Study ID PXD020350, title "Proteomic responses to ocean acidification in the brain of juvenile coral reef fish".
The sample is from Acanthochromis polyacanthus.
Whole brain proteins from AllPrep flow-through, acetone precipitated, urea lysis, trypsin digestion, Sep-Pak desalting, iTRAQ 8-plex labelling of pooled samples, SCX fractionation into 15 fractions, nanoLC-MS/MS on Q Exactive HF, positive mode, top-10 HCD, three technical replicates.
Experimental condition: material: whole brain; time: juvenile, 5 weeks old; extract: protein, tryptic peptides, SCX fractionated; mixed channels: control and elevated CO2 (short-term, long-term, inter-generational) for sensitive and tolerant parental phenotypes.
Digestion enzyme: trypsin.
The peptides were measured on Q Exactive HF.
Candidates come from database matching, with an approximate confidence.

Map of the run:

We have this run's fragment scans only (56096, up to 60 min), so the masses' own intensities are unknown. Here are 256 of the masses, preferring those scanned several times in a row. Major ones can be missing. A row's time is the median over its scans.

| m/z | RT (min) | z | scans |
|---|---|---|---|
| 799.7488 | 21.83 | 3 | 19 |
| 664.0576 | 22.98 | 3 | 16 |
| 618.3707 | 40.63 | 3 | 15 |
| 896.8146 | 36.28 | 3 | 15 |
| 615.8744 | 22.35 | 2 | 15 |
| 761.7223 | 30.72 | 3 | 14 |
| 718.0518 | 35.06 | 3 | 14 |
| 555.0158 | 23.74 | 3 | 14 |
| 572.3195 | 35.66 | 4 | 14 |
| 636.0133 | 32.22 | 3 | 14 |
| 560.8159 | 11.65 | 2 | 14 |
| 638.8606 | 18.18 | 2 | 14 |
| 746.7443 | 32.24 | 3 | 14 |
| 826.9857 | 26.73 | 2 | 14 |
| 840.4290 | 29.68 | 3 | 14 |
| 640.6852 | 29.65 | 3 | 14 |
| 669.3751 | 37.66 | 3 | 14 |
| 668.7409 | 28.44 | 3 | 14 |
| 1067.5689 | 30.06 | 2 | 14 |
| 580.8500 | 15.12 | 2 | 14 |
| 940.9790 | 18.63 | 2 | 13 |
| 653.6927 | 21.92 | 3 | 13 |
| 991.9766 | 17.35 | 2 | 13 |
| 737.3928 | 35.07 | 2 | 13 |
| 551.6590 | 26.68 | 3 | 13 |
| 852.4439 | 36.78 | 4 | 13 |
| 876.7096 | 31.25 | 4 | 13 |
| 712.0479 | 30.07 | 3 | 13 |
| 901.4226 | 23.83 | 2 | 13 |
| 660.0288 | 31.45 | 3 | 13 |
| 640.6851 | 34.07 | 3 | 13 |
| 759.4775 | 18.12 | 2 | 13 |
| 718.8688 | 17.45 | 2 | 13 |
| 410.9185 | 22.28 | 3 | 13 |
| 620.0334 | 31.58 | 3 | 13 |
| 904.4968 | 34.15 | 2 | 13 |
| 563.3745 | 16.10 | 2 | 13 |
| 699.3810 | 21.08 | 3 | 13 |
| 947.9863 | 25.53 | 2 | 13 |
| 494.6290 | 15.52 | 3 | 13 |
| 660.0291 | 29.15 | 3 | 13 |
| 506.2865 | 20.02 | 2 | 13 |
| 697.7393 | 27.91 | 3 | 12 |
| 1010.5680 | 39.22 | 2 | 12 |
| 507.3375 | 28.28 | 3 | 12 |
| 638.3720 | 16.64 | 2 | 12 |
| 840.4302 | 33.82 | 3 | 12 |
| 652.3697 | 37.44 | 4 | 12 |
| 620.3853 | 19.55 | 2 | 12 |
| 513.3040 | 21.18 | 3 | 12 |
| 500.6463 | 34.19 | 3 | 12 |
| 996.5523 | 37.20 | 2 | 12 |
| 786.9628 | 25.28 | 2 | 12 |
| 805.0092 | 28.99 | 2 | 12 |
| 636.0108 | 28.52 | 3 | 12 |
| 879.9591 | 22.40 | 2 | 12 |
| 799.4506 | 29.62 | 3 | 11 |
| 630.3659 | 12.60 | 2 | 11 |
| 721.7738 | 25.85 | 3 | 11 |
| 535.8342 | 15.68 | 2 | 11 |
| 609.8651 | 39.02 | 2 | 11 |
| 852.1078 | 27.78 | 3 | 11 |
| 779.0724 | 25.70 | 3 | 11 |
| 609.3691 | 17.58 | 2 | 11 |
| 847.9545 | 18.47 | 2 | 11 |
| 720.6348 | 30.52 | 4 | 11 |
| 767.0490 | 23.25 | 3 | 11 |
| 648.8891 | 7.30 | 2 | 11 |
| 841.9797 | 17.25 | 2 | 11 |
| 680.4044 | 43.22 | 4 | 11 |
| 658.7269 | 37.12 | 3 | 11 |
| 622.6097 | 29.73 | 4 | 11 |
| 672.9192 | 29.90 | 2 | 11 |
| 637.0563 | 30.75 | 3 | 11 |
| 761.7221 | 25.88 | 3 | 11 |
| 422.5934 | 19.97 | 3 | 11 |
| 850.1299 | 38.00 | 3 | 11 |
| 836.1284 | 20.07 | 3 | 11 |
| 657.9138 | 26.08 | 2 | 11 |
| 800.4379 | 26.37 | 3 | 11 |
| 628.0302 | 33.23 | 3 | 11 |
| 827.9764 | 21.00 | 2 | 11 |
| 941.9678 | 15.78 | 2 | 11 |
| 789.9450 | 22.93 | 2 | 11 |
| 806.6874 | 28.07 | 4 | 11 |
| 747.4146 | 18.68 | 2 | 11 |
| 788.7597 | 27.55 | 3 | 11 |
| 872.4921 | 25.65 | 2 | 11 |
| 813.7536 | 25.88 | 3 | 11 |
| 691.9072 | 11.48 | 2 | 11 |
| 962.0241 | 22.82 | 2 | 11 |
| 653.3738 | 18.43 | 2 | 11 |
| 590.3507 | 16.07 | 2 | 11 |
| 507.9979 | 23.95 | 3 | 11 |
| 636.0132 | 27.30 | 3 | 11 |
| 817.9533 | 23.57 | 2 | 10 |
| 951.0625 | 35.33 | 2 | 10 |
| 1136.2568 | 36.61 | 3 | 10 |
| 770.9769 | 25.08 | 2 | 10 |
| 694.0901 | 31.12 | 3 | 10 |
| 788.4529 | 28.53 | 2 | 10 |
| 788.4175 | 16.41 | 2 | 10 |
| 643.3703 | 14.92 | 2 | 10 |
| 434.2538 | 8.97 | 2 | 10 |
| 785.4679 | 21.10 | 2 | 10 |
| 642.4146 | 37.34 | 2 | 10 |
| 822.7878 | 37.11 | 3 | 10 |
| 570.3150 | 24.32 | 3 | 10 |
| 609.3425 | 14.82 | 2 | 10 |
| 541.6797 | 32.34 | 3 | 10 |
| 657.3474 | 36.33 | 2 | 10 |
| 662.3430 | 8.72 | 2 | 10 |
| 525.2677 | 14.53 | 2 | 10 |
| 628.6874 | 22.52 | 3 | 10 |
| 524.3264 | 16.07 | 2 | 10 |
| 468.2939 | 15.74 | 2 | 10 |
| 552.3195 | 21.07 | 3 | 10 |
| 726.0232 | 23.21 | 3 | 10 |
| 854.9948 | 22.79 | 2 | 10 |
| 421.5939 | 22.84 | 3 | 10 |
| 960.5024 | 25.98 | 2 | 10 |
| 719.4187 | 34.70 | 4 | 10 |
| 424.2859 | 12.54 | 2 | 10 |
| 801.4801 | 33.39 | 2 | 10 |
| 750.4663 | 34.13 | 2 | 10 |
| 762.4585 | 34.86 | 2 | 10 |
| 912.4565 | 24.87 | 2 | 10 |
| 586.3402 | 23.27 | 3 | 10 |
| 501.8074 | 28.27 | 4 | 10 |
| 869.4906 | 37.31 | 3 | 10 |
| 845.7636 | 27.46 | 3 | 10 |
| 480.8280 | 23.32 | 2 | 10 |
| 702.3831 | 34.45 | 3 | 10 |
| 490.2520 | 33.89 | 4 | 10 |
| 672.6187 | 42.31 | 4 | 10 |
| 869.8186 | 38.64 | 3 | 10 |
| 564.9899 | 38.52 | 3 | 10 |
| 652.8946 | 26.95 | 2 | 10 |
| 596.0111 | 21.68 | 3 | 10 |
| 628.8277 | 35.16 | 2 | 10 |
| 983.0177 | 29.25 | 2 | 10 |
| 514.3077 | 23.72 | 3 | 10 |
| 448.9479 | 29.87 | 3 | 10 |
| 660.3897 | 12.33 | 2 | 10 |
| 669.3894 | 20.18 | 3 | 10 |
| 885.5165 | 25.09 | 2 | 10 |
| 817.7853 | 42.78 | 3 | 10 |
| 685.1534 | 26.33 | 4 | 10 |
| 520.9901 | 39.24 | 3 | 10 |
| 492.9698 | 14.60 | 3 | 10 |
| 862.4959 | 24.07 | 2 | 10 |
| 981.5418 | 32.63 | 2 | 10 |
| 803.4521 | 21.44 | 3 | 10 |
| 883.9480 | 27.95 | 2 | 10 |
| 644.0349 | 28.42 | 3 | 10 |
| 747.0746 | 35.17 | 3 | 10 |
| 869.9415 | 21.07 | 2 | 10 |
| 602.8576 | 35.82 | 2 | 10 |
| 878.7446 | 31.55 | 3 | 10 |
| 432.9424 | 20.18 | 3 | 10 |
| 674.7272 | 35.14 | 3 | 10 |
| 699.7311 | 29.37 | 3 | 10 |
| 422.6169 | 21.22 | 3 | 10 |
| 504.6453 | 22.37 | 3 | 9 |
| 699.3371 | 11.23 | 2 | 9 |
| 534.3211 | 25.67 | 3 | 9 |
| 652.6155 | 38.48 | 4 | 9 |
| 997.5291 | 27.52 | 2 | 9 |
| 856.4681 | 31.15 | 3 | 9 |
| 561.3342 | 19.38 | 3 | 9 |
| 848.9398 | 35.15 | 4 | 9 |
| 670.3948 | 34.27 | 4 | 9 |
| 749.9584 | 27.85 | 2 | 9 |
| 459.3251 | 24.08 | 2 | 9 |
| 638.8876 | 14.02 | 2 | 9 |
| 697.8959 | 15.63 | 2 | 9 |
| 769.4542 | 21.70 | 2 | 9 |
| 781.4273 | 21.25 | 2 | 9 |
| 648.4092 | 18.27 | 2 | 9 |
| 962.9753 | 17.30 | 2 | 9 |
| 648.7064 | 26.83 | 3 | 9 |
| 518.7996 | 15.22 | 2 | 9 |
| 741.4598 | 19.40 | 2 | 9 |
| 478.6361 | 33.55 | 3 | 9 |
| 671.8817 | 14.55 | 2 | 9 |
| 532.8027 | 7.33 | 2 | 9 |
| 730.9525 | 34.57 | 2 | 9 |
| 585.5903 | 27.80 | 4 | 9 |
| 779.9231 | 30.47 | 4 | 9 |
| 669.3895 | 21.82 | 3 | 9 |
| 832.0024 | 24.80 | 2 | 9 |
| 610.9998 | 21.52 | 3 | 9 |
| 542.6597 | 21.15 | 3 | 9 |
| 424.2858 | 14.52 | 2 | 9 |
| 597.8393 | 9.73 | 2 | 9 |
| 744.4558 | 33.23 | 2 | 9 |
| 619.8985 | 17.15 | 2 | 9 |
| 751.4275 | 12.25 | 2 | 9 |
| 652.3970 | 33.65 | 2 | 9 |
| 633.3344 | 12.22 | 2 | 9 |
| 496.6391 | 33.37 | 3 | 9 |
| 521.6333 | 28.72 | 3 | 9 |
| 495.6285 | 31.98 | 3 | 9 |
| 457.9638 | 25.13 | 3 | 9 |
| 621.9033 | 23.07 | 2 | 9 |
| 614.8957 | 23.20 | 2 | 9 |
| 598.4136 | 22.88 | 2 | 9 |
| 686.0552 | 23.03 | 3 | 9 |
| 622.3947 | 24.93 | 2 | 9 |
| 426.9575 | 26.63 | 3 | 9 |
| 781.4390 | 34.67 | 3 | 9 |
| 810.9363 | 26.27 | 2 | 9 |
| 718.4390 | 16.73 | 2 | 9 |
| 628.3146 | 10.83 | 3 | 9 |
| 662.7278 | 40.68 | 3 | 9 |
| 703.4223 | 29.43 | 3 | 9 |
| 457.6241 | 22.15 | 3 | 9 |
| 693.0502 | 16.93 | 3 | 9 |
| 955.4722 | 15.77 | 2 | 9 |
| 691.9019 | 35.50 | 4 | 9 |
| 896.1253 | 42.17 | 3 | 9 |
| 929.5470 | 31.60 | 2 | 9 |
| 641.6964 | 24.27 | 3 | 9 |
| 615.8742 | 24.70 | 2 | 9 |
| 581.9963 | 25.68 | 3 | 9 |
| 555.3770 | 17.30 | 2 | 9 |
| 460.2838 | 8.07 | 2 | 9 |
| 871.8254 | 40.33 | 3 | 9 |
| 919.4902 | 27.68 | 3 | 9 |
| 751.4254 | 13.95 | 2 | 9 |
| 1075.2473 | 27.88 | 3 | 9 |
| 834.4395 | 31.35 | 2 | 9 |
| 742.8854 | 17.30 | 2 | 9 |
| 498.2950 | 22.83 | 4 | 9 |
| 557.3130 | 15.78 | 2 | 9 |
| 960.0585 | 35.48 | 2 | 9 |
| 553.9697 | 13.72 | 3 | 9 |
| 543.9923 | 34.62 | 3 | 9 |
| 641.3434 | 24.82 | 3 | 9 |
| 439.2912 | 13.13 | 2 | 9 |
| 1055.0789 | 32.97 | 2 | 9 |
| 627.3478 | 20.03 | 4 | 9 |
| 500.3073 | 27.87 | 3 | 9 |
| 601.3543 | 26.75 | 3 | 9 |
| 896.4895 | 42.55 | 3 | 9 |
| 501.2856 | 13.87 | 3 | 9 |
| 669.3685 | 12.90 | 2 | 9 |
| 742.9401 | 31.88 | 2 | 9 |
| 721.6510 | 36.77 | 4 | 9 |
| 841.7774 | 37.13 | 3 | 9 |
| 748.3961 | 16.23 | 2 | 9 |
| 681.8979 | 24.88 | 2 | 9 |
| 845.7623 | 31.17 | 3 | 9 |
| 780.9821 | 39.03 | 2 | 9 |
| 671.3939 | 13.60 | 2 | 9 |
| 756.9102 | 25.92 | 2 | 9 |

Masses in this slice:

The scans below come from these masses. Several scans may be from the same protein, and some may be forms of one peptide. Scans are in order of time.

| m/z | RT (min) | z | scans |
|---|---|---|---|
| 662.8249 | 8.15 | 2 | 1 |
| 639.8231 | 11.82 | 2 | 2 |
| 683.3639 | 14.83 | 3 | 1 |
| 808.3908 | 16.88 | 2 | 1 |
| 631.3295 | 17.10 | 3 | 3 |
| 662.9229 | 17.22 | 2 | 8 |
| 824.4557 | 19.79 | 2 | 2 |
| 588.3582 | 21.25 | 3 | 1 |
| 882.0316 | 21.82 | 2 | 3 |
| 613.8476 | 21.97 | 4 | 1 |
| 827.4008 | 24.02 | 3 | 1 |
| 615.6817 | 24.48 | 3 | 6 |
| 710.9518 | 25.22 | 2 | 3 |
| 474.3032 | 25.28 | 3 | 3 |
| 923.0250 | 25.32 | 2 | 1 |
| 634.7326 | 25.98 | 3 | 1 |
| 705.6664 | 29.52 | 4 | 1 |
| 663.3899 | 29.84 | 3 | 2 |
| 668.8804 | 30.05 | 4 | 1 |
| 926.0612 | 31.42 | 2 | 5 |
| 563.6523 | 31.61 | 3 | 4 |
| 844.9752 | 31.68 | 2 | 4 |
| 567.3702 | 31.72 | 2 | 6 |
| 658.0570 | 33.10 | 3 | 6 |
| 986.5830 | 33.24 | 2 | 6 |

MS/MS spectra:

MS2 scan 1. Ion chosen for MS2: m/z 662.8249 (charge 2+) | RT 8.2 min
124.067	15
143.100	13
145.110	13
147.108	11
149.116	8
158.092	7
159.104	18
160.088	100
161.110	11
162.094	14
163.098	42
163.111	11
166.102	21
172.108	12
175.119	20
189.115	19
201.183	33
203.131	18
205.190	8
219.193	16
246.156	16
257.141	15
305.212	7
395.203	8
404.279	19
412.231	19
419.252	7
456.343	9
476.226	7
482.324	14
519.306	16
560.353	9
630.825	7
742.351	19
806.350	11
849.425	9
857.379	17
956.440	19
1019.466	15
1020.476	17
Call: [+304.2054]-VDNSEPM[+15.9949]GR - good, 90%
Peaks accounted for: 175.119: y1; 404.279: b1; 412.231: y4-CH4SO; 742.351: y7-CH4SO; 519.306: b2; 806.350: y7; 849.425: b5; 305.212: intact tag; 158.092: y1-NH3; 630.825: precursor-CH4SO 2+; 476.226: y4

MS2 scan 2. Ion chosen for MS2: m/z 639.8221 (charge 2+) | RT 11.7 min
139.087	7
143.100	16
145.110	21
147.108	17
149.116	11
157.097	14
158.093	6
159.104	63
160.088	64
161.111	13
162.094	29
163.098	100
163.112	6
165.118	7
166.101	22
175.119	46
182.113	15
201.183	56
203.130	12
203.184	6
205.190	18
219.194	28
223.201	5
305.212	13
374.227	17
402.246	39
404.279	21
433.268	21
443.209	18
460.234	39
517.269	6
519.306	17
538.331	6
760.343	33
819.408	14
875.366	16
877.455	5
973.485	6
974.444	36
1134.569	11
Call: [+304.2054]-VDNGEPMGR - firm, 98%
Peaks accounted for: 175.119: y1; 460.234: y4; 760.343: y7; 404.279: b1; 443.209: y4-NH3; 519.306: b2; 875.366: y8; 819.408: b5; 305.212: intact tag; 158.093: y1-NH3

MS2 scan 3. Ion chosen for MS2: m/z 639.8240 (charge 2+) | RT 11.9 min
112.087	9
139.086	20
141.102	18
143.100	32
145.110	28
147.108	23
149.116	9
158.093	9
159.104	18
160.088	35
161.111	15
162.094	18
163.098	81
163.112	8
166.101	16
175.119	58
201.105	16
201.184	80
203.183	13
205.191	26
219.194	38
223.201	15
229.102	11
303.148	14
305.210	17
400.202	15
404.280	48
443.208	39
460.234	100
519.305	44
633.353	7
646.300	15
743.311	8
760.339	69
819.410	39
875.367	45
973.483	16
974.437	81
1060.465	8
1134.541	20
Same precursor as scan 2 and at about the same time. The peaks in common include scan 2's b1, b2, b5, y1, y4, y7 and y8.
Call: [+304.2054]-VDNGEPMGR - firm, 99%
Peaks accounted for: 460.234: y4; 760.339: y7; 175.119: y1; 404.280: b1; 875.367: y8; 519.305: b2; 819.410: b5; 443.208: y4-NH3; 305.210: intact tag; 201.105: int PM-CO; 646.300: y6; 229.102: int PM; 112.087: imm R-NH3; 158.093: y1-NH3; 743.311: y7-NH3; 633.353: b3

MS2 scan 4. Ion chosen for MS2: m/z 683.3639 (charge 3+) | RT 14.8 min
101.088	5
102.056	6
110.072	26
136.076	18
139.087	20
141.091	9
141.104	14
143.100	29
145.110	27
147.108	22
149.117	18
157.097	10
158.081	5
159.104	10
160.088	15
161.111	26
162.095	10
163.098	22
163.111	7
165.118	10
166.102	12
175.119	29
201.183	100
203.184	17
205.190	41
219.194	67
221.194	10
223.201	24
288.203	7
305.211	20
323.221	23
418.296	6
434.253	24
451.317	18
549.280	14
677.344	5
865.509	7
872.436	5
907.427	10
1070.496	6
Call: [+304.2054]-EDQTEYIEEK[+304.2054]R - good, 90%
Peaks accounted for: 175.119: y1; 434.253: b1; 305.211: intact tag; 136.076: imm Y; 549.280: b2; 907.427: b5; 865.509: y4; 1070.496: b6; 102.056: imm E; 677.344: b3

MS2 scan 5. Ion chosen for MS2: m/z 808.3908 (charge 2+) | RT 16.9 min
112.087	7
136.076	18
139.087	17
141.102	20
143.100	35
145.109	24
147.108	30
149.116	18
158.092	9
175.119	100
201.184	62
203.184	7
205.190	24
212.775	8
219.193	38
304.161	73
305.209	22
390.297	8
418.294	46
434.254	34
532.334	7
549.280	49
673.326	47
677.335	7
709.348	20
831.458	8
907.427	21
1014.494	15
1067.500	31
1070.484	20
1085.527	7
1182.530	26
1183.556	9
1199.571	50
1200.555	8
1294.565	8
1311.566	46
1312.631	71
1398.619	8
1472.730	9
Call: [+304.2054]-EDQTEYLEER - firm, 99%
Peaks accounted for: 175.119: y1; 304.161: y2; 1312.631: b8; 549.280: b2; 434.254: b1; 1067.500: y8; 1182.530: y9; 305.209: intact tag; 907.427: b5; 709.348: y5; 1070.484: b6; 136.076: imm Y; 1183.556: b7; 158.092: y1-NH3; 677.335: b3; 112.087: imm R-NH3
Further peaks fit a co-eluting peptide: [+304.2054]-INANNIPTGNER, charge 2, m/z 808.94; its peaks: 532.334: b2; 673.326: y6; 831.458: b5; 1014.494: y9; 1085.527: y10; 1199.571: y11

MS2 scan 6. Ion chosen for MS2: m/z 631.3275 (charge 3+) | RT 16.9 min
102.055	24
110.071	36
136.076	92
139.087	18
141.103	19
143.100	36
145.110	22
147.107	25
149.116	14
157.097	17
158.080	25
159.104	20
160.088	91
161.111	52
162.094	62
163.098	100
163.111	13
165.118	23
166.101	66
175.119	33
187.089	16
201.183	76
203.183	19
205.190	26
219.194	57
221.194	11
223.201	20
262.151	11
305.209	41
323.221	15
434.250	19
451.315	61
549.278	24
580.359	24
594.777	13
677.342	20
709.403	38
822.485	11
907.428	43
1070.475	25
Compared with scan 4, this peptide measures about 156.11 Da lighter. The peaks in common include that scan's b1, b2, b3, b5 and b6. Shifted by that mass: that scan's y4 to 709.403 (y3 here).
Call: [+304.2054]-EDQTEYIEEK[+304.2054] - firm, 99%
Peaks accounted for: 136.076: imm Y; 451.315: y1; 907.428: b5; 305.209: intact tag; 709.403: y3; 1070.475: b6; 580.359: y2; 549.278: b2; 102.055: imm E; 677.342: b3; 434.250: b1; 822.485: y4

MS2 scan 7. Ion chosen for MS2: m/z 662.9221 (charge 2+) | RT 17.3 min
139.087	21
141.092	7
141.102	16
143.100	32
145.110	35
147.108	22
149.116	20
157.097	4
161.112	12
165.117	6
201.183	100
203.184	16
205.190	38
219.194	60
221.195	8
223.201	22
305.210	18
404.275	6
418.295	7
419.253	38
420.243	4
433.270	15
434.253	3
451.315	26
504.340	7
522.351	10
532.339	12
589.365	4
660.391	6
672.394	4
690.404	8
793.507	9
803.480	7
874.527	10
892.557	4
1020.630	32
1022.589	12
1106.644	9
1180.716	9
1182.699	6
Call: [+304.2054]-NLGTIAK[+304.2054] - firm, 99%
Peaks accounted for: 419.253: b1; 451.315: y1; 305.210: intact tag; 532.339: b2; 522.351: y2; 874.527: b6; 793.507: y5; 690.404: b4; 803.480: b5; 504.340: a2; 589.365: b3; 672.394: b4-H2O

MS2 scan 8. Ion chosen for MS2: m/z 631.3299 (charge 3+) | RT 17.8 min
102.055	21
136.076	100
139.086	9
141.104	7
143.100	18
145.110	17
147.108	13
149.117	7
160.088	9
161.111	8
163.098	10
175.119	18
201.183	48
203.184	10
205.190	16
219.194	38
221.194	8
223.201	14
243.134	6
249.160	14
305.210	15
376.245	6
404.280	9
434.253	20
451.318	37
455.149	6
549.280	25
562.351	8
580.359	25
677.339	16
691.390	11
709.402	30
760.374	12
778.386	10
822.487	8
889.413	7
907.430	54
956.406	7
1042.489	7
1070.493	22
The same precursor as scan 6. Recurring here: scan 6's b2, b3, b5, b6, y1, y2, y3 and y4.
Call: [+304.2054]-EDQTEYIEEK[+304.2054] - firm, 99%
Peaks accounted for: 136.076: imm Y; 907.430: b5; 451.318: y1; 709.402: y3; 549.280: b2; 580.359: y2; 1070.493: b6; 102.055: imm E; 434.253: b1; 677.339: b3; 305.210: intact tag; 760.374: b4-H2O; 691.390: y3-H2O; 778.386: b4; 822.487: y4; 562.351: y2-H2O; 889.413: b5-H2O; 243.134: int IE

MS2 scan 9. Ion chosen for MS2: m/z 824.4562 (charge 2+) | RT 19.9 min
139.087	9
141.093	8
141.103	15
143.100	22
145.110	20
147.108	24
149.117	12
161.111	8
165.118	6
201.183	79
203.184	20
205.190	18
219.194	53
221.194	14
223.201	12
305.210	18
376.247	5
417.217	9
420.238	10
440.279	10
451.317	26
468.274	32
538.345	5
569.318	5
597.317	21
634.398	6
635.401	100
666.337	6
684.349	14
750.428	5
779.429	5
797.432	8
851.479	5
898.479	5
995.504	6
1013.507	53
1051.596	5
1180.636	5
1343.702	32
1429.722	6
Call: [+304.2054]-YESLTDPSK[+304.2054] - firm, 99%
Peaks accounted for: 635.401: y3; 1013.507: b6; 468.274: b1; 451.317: y1; 597.317: b2; 305.210: intact tag; 684.349: b3; 440.279: a1; 797.432: b4; 995.504: b6-H2O; 666.337: b3-H2O; 538.345: y2; 851.479: y5; 569.318: a2; 779.429: b4-H2O; 1180.636: y8; 750.428: y4; 898.479: b5; 1051.596: y7

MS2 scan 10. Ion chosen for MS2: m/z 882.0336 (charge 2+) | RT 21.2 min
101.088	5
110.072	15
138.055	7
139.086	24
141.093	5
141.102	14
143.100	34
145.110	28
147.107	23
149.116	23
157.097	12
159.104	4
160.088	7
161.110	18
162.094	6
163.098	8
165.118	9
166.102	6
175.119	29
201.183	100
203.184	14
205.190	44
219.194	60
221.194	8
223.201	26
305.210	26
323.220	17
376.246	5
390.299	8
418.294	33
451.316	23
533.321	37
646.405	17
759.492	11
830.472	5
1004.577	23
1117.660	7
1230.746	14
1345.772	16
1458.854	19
Call: [+304.2054]-IDIIPNK[+304.2054]ADR - firm, 99%
Peaks accounted for: 533.321: b2; 418.294: b1; 175.119: y1; 305.210: intact tag; 1004.577: y6; 646.405: b3; 1345.772: y9; 1230.746: y8; 759.492: b4; 390.299: a1; 1117.660: y7

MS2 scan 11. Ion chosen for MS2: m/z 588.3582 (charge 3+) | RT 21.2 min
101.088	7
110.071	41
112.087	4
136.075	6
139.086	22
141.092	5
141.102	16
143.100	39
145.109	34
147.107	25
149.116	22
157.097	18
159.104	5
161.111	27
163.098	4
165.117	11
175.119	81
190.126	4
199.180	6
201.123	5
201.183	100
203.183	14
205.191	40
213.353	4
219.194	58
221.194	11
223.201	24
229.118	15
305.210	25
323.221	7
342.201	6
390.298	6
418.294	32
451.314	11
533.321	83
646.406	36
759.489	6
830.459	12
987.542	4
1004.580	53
Same neutral mass as scan 10, in a different charge state and at about the same time. The peaks in common include scan 10's b1, b2, b3, b4, y1 and y6.
Call: [+304.2054]-IDIIPNK[+304.2054]ADR - firm, 99%
Peaks accounted for: 533.321: b2; 175.119: y1; 1004.580: y6; 646.406: b3; 418.294: b1; 305.210: intact tag; 830.459: int PNK[+304.2054]AD; 390.298: a1; 759.489: b4; 342.201: int DII; 987.542: y6-NH3; 112.087: imm R-NH3

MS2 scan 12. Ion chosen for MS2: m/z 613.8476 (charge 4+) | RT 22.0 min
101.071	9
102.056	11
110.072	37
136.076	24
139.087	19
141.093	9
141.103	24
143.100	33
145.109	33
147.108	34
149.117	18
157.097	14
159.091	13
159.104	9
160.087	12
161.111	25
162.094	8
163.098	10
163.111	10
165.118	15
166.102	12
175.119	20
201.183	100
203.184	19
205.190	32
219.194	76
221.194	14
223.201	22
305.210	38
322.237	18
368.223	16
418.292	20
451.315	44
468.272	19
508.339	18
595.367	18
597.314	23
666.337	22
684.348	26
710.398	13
Compared with scan 9, this peptide measures about 804.46 Da heavier. The peaks in common include scan 9's b1, b2, b3 and y1.
Call: [+304.2054]-YESLTDPSK[+304.2054]LDSGK[+304.2054] - firm, 99%
Peaks accounted for: 451.315: y1; 305.210: intact tag; 684.348: b3; 136.076: imm Y; 597.314: b2; 666.337: b3-H2O; 468.272: b1; 508.339: y2; 595.367: y3; 710.398: y4; 102.056: imm E

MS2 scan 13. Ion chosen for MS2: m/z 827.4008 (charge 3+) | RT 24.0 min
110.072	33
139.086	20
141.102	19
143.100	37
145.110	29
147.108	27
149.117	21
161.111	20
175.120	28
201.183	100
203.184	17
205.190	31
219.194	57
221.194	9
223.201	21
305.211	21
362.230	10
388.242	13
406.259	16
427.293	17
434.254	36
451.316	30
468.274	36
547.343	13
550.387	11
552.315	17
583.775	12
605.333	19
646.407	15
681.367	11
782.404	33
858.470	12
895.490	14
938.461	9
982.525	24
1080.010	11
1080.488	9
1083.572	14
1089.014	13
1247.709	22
Call: [+304.2054]-YHSSQSGDETTSLTEYLTR with an M+1 precursor - firm, 99%
Peaks accounted for: 468.274: b1; 110.072: imm H; 782.404: y6; 175.120: y1; 982.525: y8; 305.211: intact tag; 605.333: b2; 552.315: y4; 895.490: y7; 1083.572: y9; 583.775: b8 2+; 681.367: y5

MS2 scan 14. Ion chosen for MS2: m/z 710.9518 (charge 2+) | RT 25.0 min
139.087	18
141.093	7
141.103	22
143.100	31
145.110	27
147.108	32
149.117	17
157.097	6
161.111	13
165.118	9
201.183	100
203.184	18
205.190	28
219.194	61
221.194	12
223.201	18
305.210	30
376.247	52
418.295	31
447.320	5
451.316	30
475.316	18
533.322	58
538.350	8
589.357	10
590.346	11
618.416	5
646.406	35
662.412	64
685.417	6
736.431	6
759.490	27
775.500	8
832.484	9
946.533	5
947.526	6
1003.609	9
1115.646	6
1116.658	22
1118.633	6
Against scan 10, this peptide measures about 342.16 Da lighter. Shared peaks include scan 10's b1, b2, b3 and b4. Shifted by that mass: scan 10's y6 to 662.412 (y3 here), y7 to 775.500 (y4 here), y9 to 1003.609 (y6 here).
Call: [+304.2054]-IDIIPNK[+304.2054] - firm, 98%
Peaks accounted for: 662.412: y3; 533.322: b2; 646.406: b3; 418.295: b1; 305.210: intact tag; 451.316: y1; 759.490: b4; 1003.609: y6; 775.500: y4; 618.416: a3
Further peaks fit a co-eluting peptide: [+304.2054]-AVNFFSK[+304.2054], charge 2, m/z 710.92; its peaks: 475.316: b2; 538.350: y2; 589.357: b3; 685.417: y3; 736.431: b4; 832.484: y4; 946.533: y5

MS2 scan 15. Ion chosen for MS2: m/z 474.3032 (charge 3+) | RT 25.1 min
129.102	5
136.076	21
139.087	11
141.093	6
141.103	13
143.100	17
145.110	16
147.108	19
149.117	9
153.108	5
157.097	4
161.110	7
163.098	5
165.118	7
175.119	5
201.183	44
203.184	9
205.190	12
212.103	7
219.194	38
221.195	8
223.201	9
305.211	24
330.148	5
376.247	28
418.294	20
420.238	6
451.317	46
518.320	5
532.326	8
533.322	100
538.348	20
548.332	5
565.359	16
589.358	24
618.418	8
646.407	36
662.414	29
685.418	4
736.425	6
Same neutral mass as scan 14, in a different charge state and at about the same time. Recurring here: that scan's b1, b2, b3, y1 and y3.
Call: [+304.2054]-IDIIPNK[+304.2054] - firm, 98%
Peaks accounted for: 533.322: b2; 451.317: y1; 646.407: b3; 662.414: y3; 305.211: intact tag; 418.294: b1; 565.359: y2; 548.332: y2-NH3

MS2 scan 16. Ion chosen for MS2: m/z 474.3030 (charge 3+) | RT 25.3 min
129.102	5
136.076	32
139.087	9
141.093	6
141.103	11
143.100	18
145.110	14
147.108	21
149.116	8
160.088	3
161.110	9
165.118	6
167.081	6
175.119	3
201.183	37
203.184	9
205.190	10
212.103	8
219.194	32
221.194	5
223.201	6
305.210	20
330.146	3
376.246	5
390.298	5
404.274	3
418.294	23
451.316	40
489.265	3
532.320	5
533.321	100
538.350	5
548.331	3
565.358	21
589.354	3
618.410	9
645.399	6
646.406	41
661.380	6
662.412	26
Same precursor as scan 15 and at about the same time. Recurring here: scan 15's b1, b2, b3, y1, y2 and y3.
Call: [+304.2054]-IDIIPNK[+304.2054] - firm, 99%
Peaks accounted for: 533.321: b2; 646.406: b3; 451.316: y1; 662.412: y3; 418.294: b1; 565.358: y2; 305.210: intact tag; 618.410: a3; 212.103: int PN; 390.298: a1; 548.331: y2-NH3

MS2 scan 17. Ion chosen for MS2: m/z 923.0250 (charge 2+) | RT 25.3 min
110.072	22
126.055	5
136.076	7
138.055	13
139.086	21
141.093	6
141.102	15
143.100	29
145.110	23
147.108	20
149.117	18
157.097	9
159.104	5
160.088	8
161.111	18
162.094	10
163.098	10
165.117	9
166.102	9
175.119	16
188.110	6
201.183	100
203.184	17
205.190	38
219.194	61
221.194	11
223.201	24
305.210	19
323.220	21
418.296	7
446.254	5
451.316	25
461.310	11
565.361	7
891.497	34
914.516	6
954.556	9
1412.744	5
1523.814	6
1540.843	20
Call: [+304.2054]-RAPFDLFENK[+304.2054] - good, 90%
Peaks accounted for: 891.497: b5; 451.316: y1; 305.210: intact tag; 461.310: b1; 954.556: y5; 565.361: y2; 914.516: precursor-NH3 2+; 446.254: b5 2+

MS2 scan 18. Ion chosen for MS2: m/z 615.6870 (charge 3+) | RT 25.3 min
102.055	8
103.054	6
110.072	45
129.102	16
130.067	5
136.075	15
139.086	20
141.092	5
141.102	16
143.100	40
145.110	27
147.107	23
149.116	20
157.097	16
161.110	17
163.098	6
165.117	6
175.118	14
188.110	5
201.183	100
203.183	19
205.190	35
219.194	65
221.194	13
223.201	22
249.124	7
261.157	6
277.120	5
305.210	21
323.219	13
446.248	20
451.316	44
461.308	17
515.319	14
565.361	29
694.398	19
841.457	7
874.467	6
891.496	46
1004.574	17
The same neutral mass as scan 17, at another charge and at about the same time. The peaks in common include that scan's b1, b5, b5 2+, y1 and y2.
Call: [+304.2054]-RAPFDLFENK[+304.2054] - firm, 99%
Peaks accounted for: 891.496: b5; 451.316: y1; 565.361: y2; 305.210: intact tag; 446.248: b5 2+; 694.398: y3; 1004.574: b6; 461.308: b1; 515.319: b2-NH3; 102.055: imm E; 841.457: y4; 874.467: b5-NH3

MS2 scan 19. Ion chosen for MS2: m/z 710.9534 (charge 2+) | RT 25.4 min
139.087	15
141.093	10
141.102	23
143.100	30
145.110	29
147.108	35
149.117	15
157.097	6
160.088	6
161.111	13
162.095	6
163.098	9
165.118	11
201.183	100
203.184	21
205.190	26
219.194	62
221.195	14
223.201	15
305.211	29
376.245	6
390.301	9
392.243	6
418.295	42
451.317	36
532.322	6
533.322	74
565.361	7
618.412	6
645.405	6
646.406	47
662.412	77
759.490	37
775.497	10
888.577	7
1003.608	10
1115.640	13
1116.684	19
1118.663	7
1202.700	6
Same precursor as scan 14 and at about the same time. The peaks in common include that scan's b1, b2, b3, b4, y1, y3, y4 and y6.
Call: [+304.2054]-IDIIPNK[+304.2054] - firm, 99%
Peaks accounted for: 662.412: y3; 533.322: b2; 646.406: b3; 418.295: b1; 759.490: b4; 451.317: y1; 305.211: intact tag; 775.497: y4; 1003.608: y6; 390.301: a1; 888.577: y5; 565.361: y2; 618.412: a3

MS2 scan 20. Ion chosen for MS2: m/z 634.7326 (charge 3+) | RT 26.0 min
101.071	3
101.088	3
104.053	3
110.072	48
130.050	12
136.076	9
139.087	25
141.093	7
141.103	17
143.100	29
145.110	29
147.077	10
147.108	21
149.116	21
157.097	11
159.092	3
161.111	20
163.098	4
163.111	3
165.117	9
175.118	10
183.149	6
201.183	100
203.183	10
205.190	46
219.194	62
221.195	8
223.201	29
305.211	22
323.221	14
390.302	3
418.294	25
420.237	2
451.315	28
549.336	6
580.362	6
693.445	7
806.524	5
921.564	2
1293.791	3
Call: [+304.2054]-IMK[+304.2054]DILEK[+304.2054] - good, 90%
Peaks accounted for: 451.315: y1; 418.294: b1; 305.211: intact tag; 693.445: y3; 580.362: y2; 549.336: b2; 806.524: y4; 104.053: imm M; 390.302: a1; 921.564: y5

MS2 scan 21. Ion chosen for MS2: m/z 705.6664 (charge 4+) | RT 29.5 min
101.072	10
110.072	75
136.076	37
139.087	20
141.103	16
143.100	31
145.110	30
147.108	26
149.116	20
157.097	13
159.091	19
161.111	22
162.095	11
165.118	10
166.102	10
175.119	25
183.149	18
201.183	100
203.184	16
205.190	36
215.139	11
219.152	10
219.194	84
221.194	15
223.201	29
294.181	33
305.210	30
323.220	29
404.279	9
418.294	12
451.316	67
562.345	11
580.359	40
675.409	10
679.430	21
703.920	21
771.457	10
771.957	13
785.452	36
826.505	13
Call: [+304.2054]-K[+304.2054]HSQFIGYPITLFVEK[+304.2054] - good, 90%
Peaks accounted for: 110.072: imm H; 451.316: y1; 580.359: y2; 136.076: imm Y; 785.452: b8 2+; 305.210: intact tag; 679.430: y3; 703.920: b7 2+; 562.345: y2-H2O; 101.072: imm Q; 675.409: b6 2+

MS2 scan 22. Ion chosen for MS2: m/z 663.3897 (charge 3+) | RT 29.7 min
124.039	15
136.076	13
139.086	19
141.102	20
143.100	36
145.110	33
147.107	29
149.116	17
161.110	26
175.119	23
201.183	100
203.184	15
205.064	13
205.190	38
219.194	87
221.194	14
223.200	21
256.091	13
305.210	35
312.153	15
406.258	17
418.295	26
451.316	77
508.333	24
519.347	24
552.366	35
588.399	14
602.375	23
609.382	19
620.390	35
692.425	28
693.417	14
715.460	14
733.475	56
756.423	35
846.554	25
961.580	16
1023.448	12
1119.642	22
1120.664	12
Call: [+304.2054]-TLTLIDTGIGM[+15.9949]TK[+304.2054] - firm, 99%
Peaks accounted for: 451.316: y1; 733.475: b4; 552.366: y2; 305.210: intact tag; 620.390: b3; 756.423: y4; 692.425: y4-CH4SO; 846.554: b5; 519.347: b2; 602.375: b3-H2O; 1119.642: b8; 406.258: b1; 961.580: b6; 715.460: b4-H2O

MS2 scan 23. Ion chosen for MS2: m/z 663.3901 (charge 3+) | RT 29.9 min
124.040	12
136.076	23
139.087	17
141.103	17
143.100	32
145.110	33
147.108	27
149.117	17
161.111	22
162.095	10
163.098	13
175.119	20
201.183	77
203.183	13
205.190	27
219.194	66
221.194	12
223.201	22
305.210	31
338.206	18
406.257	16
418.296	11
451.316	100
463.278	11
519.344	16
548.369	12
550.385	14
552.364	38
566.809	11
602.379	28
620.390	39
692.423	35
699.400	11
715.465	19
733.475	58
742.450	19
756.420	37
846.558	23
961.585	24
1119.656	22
The same precursor as scan 22 and at about the same time. Shared peaks include scan 22's b3, b4, b5, b6, b8, y1, y2 and y4.
Call: [+304.2054]-TLTLIDTGIGM[+15.9949]TK[+304.2054] - firm, 99%
Peaks accounted for: 451.316: y1; 733.475: b4; 620.390: b3; 552.364: y2; 756.420: y4; 692.423: y4-CH4SO; 305.210: intact tag; 602.379: b3-H2O; 961.585: b6; 846.558: b5; 1119.656: b8; 715.465: b4-H2O; 406.257: b1; 519.344: b2; 699.400: y3

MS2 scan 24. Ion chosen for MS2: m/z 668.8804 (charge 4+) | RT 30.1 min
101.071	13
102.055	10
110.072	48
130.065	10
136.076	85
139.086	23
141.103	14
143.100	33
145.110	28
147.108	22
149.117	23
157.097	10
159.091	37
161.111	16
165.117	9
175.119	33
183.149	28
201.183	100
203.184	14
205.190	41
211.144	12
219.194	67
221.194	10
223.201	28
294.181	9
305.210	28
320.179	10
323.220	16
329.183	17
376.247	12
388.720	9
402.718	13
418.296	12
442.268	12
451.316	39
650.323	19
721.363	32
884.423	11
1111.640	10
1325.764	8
Call: [+304.2054]-HSQFIGYPITLFVEK[+304.2054]ER - good, 90%
Peaks accounted for: 136.076: imm Y; 110.072: imm H; 175.119: y1; 305.210: intact tag; 329.183: b3 2+; 101.071: imm Q; 402.718: b4 2+; 442.268: b1; 102.055: imm E; 320.179: b3-H2O 2+; 1111.640: y6; 1325.764: y8

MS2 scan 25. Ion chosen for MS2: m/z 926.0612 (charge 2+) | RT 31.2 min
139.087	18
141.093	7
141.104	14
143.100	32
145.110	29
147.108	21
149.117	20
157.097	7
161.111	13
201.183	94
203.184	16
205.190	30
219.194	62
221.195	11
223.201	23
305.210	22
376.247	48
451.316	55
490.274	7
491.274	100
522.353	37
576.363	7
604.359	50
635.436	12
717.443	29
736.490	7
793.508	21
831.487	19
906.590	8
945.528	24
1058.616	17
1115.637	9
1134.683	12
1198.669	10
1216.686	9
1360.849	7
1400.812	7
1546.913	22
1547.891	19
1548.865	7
Relative to scan 7, the neutral mass is about 526.28 Da heavier. Recurring here: that scan's y1, y2 and y5. Shifted by that mass: that scan's b1 to 945.528 (b6 here), b2 to 1058.616 (b7 here), b3 to 1115.637 (b8 here), b4 to 1216.686 (b9 here), b6 to 1400.812 (b11 here).
Call: [+304.2054]-ADLINNLGTIAK[+304.2054] - firm, 99%
Peaks accounted for: 491.274: b2; 451.316: y1; 604.359: b3; 376.247: b1; 522.353: y2; 717.443: b4; 945.528: b6; 305.210: intact tag; 793.508: y5; 831.487: b5; 1058.616: b7; 1134.683: y8; 635.436: y3; 1198.669: b9-H2O; 1115.637: b8; 1216.686: b9; 906.590: y6; 576.363: a3; 1360.849: y10; 736.490: y4; 1400.812: b11

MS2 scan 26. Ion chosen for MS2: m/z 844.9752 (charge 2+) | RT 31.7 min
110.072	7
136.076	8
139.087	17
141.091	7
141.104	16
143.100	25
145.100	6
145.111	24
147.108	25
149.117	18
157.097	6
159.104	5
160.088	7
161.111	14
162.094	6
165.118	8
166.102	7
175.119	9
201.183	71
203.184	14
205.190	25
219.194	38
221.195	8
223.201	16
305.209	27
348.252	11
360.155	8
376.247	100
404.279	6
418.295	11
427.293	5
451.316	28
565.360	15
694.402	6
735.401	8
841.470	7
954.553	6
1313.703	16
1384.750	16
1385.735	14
Compared with scan 17, this peptide measures about 156.10 Da lighter. Recurring here: that scan's y1, y2 and y5. Shifted by that mass: that scan's b5 to 735.401 (b4 here).
Call: [+304.2054]-APFDLFENK[+304.2054] - firm, 99%
Peaks accounted for: 376.247: b1; 451.316: y1; 305.209: intact tag; 1313.703: y8; 565.360: y2; 348.252: a1; 360.155: int PFD; 735.401: b4; 841.470: y4; 954.553: y5; 694.402: y3

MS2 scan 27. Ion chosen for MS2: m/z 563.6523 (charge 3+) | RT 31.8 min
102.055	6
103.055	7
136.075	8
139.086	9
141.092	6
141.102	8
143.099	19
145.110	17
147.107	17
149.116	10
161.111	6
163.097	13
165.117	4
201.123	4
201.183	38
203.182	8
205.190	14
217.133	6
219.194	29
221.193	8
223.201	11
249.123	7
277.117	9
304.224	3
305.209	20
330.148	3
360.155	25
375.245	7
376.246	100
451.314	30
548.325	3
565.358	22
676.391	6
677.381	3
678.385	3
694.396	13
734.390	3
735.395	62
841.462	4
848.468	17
Same neutral mass as scan 26, at another charge and at about the same time. The peaks in common include scan 26's b1, b4, y1, y2, y3 and y4.
Call: [+304.2054]-APFDLFENK[+304.2054] - firm, 99%
Peaks accounted for: 376.246: b1; 735.395: b4; 451.314: y1; 565.358: y2; 305.209: intact tag; 848.468: b5; 694.396: y3; 277.117: int FE; 249.123: int FE-CO; 676.391: y3-H2O; 102.055: imm E; 841.462: y4; 548.325: y2-NH3

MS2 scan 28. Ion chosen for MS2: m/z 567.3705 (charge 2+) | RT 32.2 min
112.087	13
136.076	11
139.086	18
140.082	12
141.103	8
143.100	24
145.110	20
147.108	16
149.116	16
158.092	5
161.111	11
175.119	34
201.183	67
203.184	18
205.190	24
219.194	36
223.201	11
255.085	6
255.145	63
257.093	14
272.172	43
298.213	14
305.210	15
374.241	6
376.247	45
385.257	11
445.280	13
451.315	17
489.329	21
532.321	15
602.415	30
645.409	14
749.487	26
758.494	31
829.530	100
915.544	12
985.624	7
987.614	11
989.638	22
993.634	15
Call: [+304.2054]-ALLFIPR - firm, 99%
Peaks accounted for: 255.145: y2-NH3; 376.247: b1; 272.172: y2; 175.119: y1; 758.494: y6; 602.415: b3; 749.487: b4; 489.329: b2; 532.321: y4; 305.210: intact tag; 645.409: y5; 112.087: imm R-NH3; 385.257: y3; 374.241: int LLF; 158.092: y1-NH3

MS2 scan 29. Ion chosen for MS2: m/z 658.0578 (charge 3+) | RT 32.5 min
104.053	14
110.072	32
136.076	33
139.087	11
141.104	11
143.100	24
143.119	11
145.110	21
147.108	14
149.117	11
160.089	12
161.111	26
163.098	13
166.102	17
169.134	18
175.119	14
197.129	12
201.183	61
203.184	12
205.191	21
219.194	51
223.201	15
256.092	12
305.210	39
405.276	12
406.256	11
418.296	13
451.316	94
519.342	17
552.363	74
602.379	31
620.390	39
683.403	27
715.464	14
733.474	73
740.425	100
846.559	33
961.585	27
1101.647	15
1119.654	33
Compared with scan 22, this peptide measures about 16.00 Da lighter. The peaks in common include scan 22's b2, b3, b4, b5, b6, b8, y1 and y2. Shifted by that mass: scan 22's y4 to 740.425.
Call: [+304.2054]-TLTLIDTGIGMTK[+304.2054] - firm, 99%
Peaks accounted for: 740.425: y4; 451.316: y1; 552.363: y2; 733.474: b4; 305.210: intact tag; 620.390: b3; 1119.654: b8; 846.559: b5; 602.379: b3-H2O; 961.585: b6; 683.403: y3; 519.342: b2; 1101.647: b8-H2O; 104.053: imm M; 715.464: b4-H2O; 406.256: b1

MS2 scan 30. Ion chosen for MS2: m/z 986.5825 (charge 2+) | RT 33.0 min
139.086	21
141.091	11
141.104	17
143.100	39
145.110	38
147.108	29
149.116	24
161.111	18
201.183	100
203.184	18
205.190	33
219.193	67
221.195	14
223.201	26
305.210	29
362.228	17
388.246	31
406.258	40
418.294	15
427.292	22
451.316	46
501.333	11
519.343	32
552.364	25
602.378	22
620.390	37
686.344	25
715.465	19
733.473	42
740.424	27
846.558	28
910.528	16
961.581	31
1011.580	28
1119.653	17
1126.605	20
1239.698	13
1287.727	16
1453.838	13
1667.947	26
Same neutral mass as scan 29, at another charge. Shared peaks include that scan's b3, b4, b5, b6, b8, y1, y2 and y4.
Call: [+304.2054]-TLTLIDTGIGMTK[+304.2054] - firm, 99%
Peaks accounted for: 451.316: y1; 733.473: b4; 406.258: b1; 620.390: b3; 519.343: b2; 961.581: b6; 305.210: intact tag; 846.558: b5; 1011.580: y7; 740.424: y4; 552.364: y2; 602.378: b3-H2O; 1126.605: y8; 715.465: b4-H2O; 1119.653: b8; 910.528: y6; 1239.698: y9; 501.333: b2-H2O

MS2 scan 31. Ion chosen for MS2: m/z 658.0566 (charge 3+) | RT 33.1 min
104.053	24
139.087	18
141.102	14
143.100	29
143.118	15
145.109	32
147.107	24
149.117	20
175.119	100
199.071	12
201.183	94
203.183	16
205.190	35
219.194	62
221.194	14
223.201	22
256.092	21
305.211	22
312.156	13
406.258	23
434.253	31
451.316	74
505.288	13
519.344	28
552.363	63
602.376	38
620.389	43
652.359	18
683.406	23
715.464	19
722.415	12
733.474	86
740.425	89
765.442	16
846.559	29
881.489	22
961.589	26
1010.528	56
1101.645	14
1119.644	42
Same neutral mass as scan 30, in a different charge state and at about the same time. Shared peaks include scan 30's b3, b4, b5, b6, b8, y1, y2 and y4.
Call: [+304.2054]-TLTLIDTGIGMTK[+304.2054] - firm, 99%
Peaks accounted for: 740.425: y4; 733.474: b4; 451.316: y1; 552.363: y2; 620.389: b3; 1119.644: b8; 602.376: b3-H2O; 846.559: b5; 519.344: b2; 961.589: b6; 104.053: imm M; 683.406: y3; 406.258: b1; 305.211: intact tag; 715.464: b4-H2O; 1101.645: b8-H2O; 722.415: y4-H2O

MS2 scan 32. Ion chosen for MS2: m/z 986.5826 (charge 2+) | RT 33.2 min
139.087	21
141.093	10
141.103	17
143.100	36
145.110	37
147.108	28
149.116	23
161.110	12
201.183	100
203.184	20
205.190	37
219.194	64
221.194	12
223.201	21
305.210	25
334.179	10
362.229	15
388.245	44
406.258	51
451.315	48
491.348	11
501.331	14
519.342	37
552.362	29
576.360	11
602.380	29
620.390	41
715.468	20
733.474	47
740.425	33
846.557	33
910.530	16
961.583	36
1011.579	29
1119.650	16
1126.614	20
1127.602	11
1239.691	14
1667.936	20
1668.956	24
Same precursor as scan 30 and at about the same time. The peaks in common include that scan's b8, y1, y2, y4, y6, y7, y8 and y9.
Call: [+304.2054]-TLTLIDTGIGMTK[+304.2054] - firm, 99%
Peaks accounted for: 406.258: b1; 451.315: y1; 733.474: b4; 620.390: b3; 519.342: b2; 961.583: b6; 846.557: b5; 740.425: y4; 602.380: b3-H2O; 552.362: y2; 1011.579: y7; 305.210: intact tag; 1126.614: y8; 715.468: b4-H2O; 1119.650: b8; 910.530: y6; 1239.691: y9; 501.331: b2-H2O; 491.348: a2

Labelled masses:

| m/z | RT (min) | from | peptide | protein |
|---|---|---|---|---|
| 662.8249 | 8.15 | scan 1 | [+304.2054]-VDNSEPM[+15.9949]GR | a variant or close relative of Heat shock protein 90, alpha (cytosolic), class B member 1 (A0A3Q1F6G4) |
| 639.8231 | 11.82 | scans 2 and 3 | [+304.2054]-VDNGEPMGR | Heat shock protein 90, alpha (cytosolic), class B member 1 (A0A3Q1F6G4) |
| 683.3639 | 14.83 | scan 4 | [+304.2054]-EDQTEYIEEK[+304.2054]R | Heat shock protein 90, alpha (cytosolic), class B member 1 (A0A3Q1F6G4) |
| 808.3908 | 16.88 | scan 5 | [+304.2054]-EDQTEYLEER | a variant or close relative of Heat shock protein 90, alpha (cytosolic), class B member 1 (A0A3Q1F6G4) |
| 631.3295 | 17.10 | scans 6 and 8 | [+304.2054]-EDQTEYIEEK[+304.2054] | Heat shock protein 90, alpha (cytosolic), class B member 1 (A0A3Q1F6G4) |
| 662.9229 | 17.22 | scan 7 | [+304.2054]-NLGTIAK[+304.2054] | Heat shock protein 90, alpha (cytosolic), class B member 1 (A0A3Q1F6G4) |
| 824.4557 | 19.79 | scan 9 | [+304.2054]-YESLTDPSK[+304.2054] | Heat shock protein 90, alpha (cytosolic), class B member 1 (A0A3Q1F6G4) |
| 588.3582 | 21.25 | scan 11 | [+304.2054]-IDIIPNK[+304.2054]ADR | Heat shock protein 90, alpha (cytosolic), class B member 1 (A0A3Q1F6G4) |
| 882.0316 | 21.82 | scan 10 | [+304.2054]-IDIIPNK[+304.2054]ADR | Heat shock protein 90, alpha (cytosolic), class B member 1 (A0A3Q1F6G4) |
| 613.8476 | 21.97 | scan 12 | [+304.2054]-YESLTDPSK[+304.2054]LDSGK[+304.2054] | Heat shock protein 90, alpha (cytosolic), class B member 1 (A0A3Q1F6G4) |
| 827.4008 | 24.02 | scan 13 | [+304.2054]-YHSSQSGDETTSLTEYLTR with an M+1 precursor | Heat shock protein 90, alpha (cytosolic), class B member 1 (A0A3Q1F6G4) |
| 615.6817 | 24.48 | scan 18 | [+304.2054]-RAPFDLFENK[+304.2054] | Heat shock protein 90, alpha (cytosolic), class B member 1 (A0A3Q1F6G4) |
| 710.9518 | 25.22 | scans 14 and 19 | [+304.2054]-IDIIPNK[+304.2054] | Heat shock protein 90, alpha (cytosolic), class B member 1 (A0A3Q1F6G4) |
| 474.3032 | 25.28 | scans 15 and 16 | [+304.2054]-IDIIPNK[+304.2054] | Heat shock protein 90, alpha (cytosolic), class B member 1 (A0A3Q1F6G4) |
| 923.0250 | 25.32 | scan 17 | [+304.2054]-RAPFDLFENK[+304.2054] | Heat shock protein 90, alpha (cytosolic), class B member 1 (A0A3Q1F6G4) |
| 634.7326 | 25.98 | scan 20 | [+304.2054]-IMK[+304.2054]DILEK[+304.2054] | a variant or close relative of Heat shock protein 90, alpha (cytosolic), class B member 1 (A0A3Q1F6G4) |
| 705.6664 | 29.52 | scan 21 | [+304.2054]-K[+304.2054]HSQFIGYPITLFVEK[+304.2054] | Heat shock protein 90, alpha (cytosolic), class B member 1 (A0A3Q1F6G4) |
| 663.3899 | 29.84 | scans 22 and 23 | [+304.2054]-TLTLIDTGIGM[+15.9949]TK[+304.2054] | Heat shock protein 90, alpha (cytosolic), class B member 1 (A0A3Q1F6G4) |
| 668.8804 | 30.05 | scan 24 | [+304.2054]-HSQFIGYPITLFVEK[+304.2054]ER | Heat shock protein 90, alpha (cytosolic), class B member 1 (A0A3Q1F6G4) |
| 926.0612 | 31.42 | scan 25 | [+304.2054]-ADLINNLGTIAK[+304.2054] | Heat shock protein 90, alpha (cytosolic), class B member 1 (A0A3Q1F6G4) |
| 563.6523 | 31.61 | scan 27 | [+304.2054]-APFDLFENK[+304.2054] | Heat shock protein 90, alpha (cytosolic), class B member 1 (A0A3Q1F6G4) |
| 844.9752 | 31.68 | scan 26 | [+304.2054]-APFDLFENK[+304.2054] | Heat shock protein 90, alpha (cytosolic), class B member 1 (A0A3Q1F6G4) |
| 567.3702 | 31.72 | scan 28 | [+304.2054]-ALLFIPR | Heat shock protein 90, alpha (cytosolic), class B member 1 (A0A3Q1F6G4) |
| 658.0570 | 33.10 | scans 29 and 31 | [+304.2054]-TLTLIDTGIGMTK[+304.2054] | Heat shock protein 90, alpha (cytosolic), class B member 1 (A0A3Q1F6G4) |
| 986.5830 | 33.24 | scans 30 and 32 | [+304.2054]-TLTLIDTGIGMTK[+304.2054] | Heat shock protein 90, alpha (cytosolic), class B member 1 (A0A3Q1F6G4) |

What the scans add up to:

- Scans 1, 2, 3, 4, 5, 6, 7, 8, 9, 10, 11, 12, 13, 14, 15, 16, 17, 18, 19, 20, 21, 22, 23, 24, 25, 26, 27, 28, 29, 30, 31 and 32: 19 peptides of Heat shock protein 90, alpha (cytosolic), class B member 1 (A0A3Q1F6G4) or of its close relatives.